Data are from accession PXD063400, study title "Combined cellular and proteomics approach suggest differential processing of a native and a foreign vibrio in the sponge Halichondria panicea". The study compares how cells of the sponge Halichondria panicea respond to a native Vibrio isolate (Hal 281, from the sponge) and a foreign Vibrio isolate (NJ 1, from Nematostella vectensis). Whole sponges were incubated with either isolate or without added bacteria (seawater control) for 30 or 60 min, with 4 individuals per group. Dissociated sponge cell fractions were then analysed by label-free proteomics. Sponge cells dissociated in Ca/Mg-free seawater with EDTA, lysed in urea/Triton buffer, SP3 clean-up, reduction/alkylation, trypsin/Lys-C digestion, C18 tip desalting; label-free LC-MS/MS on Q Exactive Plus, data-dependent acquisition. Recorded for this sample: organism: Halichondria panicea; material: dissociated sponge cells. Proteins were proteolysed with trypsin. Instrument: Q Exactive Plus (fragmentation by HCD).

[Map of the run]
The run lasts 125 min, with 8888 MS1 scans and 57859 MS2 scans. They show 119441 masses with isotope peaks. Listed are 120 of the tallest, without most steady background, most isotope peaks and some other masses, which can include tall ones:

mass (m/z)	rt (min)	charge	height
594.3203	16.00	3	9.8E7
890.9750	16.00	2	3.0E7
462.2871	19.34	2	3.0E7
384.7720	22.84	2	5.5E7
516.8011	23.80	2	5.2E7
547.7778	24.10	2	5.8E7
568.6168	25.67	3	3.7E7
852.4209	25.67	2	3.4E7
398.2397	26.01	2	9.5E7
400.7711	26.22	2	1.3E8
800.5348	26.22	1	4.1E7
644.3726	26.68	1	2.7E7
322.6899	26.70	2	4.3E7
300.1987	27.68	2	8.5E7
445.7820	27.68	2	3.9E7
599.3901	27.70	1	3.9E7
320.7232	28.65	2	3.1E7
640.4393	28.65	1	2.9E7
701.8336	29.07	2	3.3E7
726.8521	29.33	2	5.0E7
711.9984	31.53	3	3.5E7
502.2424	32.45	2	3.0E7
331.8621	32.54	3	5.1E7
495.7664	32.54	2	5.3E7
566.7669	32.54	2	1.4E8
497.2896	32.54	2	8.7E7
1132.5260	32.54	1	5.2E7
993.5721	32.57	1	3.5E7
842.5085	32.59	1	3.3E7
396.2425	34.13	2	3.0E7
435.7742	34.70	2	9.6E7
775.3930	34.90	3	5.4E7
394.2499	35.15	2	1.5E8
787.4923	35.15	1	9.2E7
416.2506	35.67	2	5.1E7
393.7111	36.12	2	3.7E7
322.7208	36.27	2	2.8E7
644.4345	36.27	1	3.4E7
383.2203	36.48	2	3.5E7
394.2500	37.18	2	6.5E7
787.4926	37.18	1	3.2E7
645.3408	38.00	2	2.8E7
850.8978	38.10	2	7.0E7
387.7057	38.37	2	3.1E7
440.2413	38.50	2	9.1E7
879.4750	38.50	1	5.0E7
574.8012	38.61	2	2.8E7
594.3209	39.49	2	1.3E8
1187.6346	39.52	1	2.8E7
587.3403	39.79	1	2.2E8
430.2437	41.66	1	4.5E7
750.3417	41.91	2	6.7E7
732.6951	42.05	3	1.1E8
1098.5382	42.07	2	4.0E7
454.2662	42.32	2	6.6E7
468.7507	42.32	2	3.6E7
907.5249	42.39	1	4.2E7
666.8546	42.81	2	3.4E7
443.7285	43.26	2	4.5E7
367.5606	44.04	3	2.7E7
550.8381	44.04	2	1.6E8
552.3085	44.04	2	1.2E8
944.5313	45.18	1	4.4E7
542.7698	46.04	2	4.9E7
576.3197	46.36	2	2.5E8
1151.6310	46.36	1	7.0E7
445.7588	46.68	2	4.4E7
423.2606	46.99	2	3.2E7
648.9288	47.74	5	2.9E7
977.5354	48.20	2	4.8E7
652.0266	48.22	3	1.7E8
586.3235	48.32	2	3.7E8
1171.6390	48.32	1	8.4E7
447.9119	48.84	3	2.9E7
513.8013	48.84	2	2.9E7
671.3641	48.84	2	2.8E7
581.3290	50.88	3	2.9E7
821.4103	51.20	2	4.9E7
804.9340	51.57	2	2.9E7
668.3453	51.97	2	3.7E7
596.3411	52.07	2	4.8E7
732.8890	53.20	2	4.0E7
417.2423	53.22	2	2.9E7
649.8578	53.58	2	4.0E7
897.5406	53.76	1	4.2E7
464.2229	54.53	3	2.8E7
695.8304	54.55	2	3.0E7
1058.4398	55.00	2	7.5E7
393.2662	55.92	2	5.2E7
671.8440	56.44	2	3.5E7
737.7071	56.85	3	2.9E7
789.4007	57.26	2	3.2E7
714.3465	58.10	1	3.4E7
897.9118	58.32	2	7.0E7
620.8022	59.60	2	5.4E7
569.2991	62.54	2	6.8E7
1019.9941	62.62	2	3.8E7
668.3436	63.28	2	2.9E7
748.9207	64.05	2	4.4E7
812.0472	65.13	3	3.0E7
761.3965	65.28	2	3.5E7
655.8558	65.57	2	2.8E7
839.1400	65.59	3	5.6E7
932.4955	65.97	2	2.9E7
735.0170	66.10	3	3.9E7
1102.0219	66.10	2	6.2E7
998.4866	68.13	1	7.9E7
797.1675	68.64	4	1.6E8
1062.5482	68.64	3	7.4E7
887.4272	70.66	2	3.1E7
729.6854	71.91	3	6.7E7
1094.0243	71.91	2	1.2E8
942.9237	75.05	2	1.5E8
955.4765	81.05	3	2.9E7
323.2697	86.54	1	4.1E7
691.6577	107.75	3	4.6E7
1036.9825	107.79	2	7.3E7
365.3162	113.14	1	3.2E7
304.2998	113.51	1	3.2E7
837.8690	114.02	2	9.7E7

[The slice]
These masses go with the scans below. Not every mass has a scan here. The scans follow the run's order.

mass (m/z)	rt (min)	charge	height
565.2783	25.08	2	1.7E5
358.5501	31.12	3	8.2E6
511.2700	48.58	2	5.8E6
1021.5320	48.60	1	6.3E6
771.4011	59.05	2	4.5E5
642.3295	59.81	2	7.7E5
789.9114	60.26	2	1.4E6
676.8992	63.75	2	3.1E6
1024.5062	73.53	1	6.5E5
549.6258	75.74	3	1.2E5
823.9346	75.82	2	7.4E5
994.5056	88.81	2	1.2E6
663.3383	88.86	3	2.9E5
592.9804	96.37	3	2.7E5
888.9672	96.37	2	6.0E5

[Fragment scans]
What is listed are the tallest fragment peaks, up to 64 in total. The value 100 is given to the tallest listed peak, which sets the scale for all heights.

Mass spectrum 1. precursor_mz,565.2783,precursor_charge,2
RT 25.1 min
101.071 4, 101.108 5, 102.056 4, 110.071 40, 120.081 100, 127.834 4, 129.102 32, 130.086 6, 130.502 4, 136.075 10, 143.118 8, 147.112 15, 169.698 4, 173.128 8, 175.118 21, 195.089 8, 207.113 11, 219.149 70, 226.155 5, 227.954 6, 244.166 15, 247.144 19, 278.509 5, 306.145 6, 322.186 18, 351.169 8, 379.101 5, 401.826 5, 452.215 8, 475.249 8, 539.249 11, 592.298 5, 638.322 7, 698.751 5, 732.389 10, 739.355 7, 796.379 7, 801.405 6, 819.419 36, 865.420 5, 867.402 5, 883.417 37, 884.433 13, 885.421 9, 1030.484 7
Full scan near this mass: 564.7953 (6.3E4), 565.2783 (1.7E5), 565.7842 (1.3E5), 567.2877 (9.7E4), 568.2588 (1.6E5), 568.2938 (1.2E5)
Candidate: VFSGTVSTGM(+15.99)K
Estimated confidence: 0.90
Not ruled out: none found
Fragment matches: 101.11: imm(K), 120.08: imm(F), 129.10: y1-H2O+, 130.09: y1-NH3+, 147.11: y1+, 219.15: a2+, 247.14: b2+, 351.17: y3+, 452.22: y4+, 475.25: y5-CH4SO+, 539.25: y5+, 638.32: y6+, 732.39: y8-CH4SO+, 739.36: y7+, 796.38: y8+, 819.42: y9-CH4SO+, 865.42: y9-H2O+, 883.42: y9+, 1030.48: y10+

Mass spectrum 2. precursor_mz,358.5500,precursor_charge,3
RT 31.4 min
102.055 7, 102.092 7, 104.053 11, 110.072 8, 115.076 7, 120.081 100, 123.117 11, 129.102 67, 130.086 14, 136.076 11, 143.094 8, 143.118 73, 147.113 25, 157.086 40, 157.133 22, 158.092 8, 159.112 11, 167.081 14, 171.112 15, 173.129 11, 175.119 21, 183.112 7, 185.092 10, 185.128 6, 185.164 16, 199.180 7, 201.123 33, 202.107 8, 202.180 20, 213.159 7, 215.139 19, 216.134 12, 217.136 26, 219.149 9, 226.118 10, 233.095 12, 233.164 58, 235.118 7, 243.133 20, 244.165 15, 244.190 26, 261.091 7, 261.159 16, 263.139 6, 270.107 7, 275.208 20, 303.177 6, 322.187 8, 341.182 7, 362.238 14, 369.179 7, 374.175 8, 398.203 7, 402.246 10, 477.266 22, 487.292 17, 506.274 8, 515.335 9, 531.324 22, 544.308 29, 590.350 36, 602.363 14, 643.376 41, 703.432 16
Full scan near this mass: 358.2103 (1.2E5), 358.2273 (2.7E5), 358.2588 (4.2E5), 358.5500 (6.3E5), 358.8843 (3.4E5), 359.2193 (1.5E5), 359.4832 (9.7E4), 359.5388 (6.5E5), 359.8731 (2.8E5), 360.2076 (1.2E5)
Candidate: KSDKIANVAK
Estimated confidence: 0.55
Not ruled out: something else (0.45)
Fragment matches: 129.10: y1-H2O+, 130.09: y1-NH3+, 147.11: y1+, 159.11: y3++, 201.12: y2-NH3+, 216.13: b2+, 643.38: b6+

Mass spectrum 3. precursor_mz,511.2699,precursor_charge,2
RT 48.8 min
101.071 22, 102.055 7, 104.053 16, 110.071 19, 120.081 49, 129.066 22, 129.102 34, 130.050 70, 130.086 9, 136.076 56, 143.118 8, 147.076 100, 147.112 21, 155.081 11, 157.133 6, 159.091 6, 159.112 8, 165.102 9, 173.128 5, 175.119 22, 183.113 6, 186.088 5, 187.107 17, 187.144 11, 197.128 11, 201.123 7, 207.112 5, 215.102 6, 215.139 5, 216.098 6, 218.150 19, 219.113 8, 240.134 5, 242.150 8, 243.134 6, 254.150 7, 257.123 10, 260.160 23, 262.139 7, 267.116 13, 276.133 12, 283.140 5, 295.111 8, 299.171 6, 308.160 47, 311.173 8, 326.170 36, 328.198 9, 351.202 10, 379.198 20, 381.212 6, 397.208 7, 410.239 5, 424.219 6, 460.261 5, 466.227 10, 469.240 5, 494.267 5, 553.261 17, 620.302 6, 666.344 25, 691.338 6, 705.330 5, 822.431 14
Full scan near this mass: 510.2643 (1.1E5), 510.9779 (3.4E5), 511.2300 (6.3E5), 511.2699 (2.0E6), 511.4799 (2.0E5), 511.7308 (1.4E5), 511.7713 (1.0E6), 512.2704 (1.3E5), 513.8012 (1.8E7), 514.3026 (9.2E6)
Candidate: AGAGVLAGYDK
Estimated confidence: 0.99
Not ruled out: none found
Fragment matches: 101.07: a2+, 129.07: b2+, 129.10: y1-H2O+, 130.09: y1-NH3+, 136.08: imm(Y), 147.11: y1+, 186.09: int(GAG), 242.15: int(LAG), 257.12: b4+, 262.14: y2+, 553.26: y5+, 666.34: y6+, 822.43: y8+

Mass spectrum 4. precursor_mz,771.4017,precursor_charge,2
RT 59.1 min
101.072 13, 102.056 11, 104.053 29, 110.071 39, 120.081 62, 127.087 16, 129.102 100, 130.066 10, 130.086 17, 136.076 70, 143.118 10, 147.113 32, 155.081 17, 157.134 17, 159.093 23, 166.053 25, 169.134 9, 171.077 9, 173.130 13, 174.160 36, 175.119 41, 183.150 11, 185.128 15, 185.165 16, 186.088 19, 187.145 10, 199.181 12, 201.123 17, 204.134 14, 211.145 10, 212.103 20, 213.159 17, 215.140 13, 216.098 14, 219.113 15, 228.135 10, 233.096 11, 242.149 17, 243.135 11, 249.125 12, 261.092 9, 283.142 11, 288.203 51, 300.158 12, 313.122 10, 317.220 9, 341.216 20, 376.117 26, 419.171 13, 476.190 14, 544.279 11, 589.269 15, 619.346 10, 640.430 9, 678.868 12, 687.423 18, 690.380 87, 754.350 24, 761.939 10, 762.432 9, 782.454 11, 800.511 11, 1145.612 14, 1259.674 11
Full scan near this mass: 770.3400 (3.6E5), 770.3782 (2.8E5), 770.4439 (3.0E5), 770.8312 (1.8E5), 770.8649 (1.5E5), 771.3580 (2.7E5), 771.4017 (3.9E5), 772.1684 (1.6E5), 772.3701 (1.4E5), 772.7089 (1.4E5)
Candidate: ANPNSEEIWLAAVK
Estimated confidence: 0.90
Not ruled out: none found
Fragment matches: 102.06: imm(E), 129.10: y1-H2O+, 130.09: y1-NH3+, 147.11: y1+, 159.09: imm(W), 186.09: b2+, 283.14: b3+, 317.22: y3+, 678.87: y12++, 687.42: y6+, 800.51: y7+, 1145.61: y10+, 1259.67: y11+

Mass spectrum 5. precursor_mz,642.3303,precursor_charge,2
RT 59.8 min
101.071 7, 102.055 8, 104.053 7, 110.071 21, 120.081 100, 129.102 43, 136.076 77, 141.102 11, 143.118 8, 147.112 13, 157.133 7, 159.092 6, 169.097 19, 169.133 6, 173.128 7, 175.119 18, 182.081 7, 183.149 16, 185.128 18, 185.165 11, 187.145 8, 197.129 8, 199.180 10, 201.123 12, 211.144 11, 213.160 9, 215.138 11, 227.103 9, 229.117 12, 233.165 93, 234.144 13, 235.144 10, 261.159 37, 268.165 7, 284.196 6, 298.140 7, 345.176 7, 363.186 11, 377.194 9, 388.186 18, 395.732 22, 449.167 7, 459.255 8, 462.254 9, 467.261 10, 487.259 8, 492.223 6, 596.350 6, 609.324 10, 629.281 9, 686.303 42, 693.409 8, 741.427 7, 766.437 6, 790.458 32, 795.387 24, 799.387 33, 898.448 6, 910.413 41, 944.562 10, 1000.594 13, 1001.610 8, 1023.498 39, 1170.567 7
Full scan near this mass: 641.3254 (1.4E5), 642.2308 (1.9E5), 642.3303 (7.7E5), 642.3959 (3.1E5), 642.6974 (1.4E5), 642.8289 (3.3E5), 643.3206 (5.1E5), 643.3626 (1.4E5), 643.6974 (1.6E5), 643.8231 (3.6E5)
Candidate: LFIDGQ(+0.98)FVESK
Estimated confidence: 0.98
Not ruled out: none found
Fragment matches: 102.06: imm(E), 120.08: imm(F), 129.10: y1-H2O+, 147.11: y1+, 233.17: a2+, 234.14: y2+, 261.16: b2+, 345.18: y3-H2O+, 363.19: y3+, 449.17: int(DGQ(+0.98)F), 462.25: y4+, 609.32: y5+, 795.39: y7+, 910.41: y8+, 1023.50: y9+, 1170.57: y10+

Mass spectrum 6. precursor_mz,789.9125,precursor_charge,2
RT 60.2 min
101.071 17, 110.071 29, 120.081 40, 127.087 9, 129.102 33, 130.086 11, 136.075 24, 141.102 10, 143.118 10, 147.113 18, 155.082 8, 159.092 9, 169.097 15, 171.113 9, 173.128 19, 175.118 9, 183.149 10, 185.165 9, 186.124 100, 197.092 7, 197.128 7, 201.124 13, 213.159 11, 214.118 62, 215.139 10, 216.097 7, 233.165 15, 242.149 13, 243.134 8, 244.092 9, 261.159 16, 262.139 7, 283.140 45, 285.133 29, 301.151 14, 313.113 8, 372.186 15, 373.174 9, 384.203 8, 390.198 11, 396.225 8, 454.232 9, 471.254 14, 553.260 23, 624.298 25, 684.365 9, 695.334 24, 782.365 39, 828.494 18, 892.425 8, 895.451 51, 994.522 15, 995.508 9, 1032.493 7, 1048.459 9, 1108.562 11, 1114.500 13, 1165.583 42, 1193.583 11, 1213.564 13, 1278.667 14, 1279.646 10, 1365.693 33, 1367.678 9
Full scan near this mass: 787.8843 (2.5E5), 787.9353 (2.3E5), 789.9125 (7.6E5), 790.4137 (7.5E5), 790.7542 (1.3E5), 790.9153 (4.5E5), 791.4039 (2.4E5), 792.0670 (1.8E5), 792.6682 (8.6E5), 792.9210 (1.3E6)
Candidate: no confident match

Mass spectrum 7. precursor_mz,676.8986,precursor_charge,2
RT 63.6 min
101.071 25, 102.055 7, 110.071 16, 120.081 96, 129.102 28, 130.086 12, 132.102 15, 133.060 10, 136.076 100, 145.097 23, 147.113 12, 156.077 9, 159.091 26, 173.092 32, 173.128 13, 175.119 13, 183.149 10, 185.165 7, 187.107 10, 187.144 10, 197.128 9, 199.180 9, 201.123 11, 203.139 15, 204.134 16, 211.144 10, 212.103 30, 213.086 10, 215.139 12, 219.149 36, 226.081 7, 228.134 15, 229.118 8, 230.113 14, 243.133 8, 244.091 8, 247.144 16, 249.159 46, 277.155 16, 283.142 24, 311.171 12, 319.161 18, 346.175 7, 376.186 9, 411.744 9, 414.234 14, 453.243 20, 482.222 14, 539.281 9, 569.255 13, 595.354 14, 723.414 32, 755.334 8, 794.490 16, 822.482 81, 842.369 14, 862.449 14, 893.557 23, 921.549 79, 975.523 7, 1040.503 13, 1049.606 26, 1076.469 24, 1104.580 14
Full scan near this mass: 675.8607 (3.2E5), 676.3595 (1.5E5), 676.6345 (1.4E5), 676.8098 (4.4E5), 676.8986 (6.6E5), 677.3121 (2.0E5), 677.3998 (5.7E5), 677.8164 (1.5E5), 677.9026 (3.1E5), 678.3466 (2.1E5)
Candidate: RPLIDQVVQTAL
Estimated confidence: 0.99
Not ruled out: none found
Fragment matches: 101.07: imm(Q), 132.10: y1+, 203.14: y2+, 411.74: b7++, 414.23: y4-H2O+, 595.35: b5+, 723.41: b6+, 794.49: a7+, 822.48: b7+, 893.56: a8+, 921.55: b8+, 1049.61: b9+

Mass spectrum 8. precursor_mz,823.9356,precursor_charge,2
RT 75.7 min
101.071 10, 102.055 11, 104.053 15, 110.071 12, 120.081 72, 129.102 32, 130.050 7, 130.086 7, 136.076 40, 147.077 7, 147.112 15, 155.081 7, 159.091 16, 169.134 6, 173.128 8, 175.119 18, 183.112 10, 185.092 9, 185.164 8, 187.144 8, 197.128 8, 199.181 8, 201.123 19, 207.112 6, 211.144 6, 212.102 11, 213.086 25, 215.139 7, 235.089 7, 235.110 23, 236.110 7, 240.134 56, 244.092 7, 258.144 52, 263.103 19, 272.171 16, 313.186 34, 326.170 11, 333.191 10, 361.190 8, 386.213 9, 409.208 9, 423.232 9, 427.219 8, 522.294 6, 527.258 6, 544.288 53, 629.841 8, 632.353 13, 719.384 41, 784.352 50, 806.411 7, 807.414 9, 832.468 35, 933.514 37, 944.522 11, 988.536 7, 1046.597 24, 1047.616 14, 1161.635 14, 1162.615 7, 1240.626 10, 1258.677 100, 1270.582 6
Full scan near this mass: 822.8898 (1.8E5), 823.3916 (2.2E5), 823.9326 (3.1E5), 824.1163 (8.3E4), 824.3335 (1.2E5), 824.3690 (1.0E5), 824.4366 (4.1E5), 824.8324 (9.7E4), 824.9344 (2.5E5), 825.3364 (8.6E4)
Candidate: LSGMPDLTLSFVNPR
Estimated confidence: 0.99
Not ruled out: none found
Fragment matches: 104.05: imm(M), 120.08: imm(F), 173.13: a2+, 175.12: y1+, 183.11: b2-H2O+, 185.09: int(PD-CO), 187.14: int(LT-CO), 197.13: int(LT-H2O), 201.12: b2+, 212.10: int(NP), 213.09: int(PD), 215.14: int(LT), 240.13: b3-H2O+, 258.14: b3+, 272.17: y2+, 326.17: int(PDL), 361.19: int(FVN), 386.21: y3+, 427.22: int(PDLT), 629.84: y11++, 632.35: y5+, 719.38: y6+, 832.47: y7+, 933.51: y8+, 1046.60: y9+, 1161.64: y10+, 1258.68: y11+

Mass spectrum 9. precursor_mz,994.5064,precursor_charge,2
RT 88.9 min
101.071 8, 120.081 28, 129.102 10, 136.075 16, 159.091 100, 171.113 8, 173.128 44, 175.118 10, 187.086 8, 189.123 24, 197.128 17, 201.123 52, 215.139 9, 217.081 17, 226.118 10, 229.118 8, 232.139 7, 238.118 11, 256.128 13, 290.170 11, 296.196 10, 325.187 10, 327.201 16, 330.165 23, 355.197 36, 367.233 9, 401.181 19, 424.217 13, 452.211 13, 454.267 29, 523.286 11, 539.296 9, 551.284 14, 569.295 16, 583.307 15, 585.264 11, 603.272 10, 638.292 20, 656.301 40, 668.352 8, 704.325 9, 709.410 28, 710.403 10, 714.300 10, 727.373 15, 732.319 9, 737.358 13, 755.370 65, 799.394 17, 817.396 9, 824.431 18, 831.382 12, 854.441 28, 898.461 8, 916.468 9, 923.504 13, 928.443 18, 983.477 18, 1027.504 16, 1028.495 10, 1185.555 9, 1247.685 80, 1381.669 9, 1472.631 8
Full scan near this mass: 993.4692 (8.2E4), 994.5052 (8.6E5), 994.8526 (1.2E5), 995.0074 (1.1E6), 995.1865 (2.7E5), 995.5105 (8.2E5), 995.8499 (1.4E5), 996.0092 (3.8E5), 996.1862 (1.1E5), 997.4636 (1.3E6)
Candidate: VDWPSAVVEGGSSGSGLLTVA
Estimated confidence: 0.90
Not ruled out: none found
Fragment matches: 159.09: imm(W), 171.11: y2-H2O+, 189.12: y2+, 238.12: int(PSA-H2O), 256.13: int(PSA), 290.17: y3+, 355.20: int(PSAV), 401.18: b3+, 454.27: int(PSAVV), 583.31: int(PSAVVE), 585.26: b5+, 638.29: b6-H2O+, 656.30: b6+, 727.37: a7+, 737.36: b7-H2O+, 755.37: b7+, 854.44: b8+, 983.48: b9+

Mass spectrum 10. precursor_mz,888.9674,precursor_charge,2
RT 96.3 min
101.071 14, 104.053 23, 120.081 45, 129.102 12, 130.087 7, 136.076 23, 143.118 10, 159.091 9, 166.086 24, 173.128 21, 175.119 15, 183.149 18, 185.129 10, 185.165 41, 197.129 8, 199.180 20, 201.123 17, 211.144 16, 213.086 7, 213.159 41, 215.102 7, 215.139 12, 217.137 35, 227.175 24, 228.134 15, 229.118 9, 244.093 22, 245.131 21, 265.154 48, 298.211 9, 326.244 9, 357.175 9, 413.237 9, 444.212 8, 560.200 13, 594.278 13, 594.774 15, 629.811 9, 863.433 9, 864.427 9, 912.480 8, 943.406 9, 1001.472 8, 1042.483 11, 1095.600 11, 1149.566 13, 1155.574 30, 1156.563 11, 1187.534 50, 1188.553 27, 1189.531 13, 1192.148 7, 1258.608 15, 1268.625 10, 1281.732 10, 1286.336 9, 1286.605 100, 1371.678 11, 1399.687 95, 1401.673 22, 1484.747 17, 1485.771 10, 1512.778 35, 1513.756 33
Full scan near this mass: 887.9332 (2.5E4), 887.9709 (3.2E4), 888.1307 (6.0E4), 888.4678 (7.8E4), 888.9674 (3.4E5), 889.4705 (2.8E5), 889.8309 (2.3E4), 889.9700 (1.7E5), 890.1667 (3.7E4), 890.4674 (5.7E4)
Candidate: MLNEDELRDAVLLVF
Estimated confidence: 0.99
Not ruled out: none found
Fragment matches: 104.05: imm(M), 120.08: imm(F), 166.09: y1+, 217.14: a2+, 245.13: b2+, 265.15: y2+, 326.24: int(VLL), 357.18: int(LNE), 1001.47: b8+, 1187.53: b10+, 1258.61: a11+, 1286.61: b11+, 1399.69: b12+, 1512.78: b13+

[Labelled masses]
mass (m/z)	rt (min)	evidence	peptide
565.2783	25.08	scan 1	VFSGTVSTGM(+15.99)K
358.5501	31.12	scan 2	KSDKIANVAK (uncertain)
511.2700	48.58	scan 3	AGAGVLAGYDK
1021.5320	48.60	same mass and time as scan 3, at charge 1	AGAGVLAGYDK
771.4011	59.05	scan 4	ANPNSEEIWLAAVK
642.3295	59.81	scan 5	LFIDGQ(+0.98)FVESK
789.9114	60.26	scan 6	no label
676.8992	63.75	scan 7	RPLIDQVVQTAL
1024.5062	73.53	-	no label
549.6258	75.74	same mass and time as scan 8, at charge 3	LSGMPDLTLSFVNPR
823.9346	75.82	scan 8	LSGMPDLTLSFVNPR
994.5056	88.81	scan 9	VDWPSAVVEGGSSGSGLLTVA
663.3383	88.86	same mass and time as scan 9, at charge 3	VDWPSAVVEGGSSGSGLLTVA
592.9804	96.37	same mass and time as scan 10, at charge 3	MLNEDELRDAVLLVF
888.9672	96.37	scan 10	MLNEDELRDAVLLVF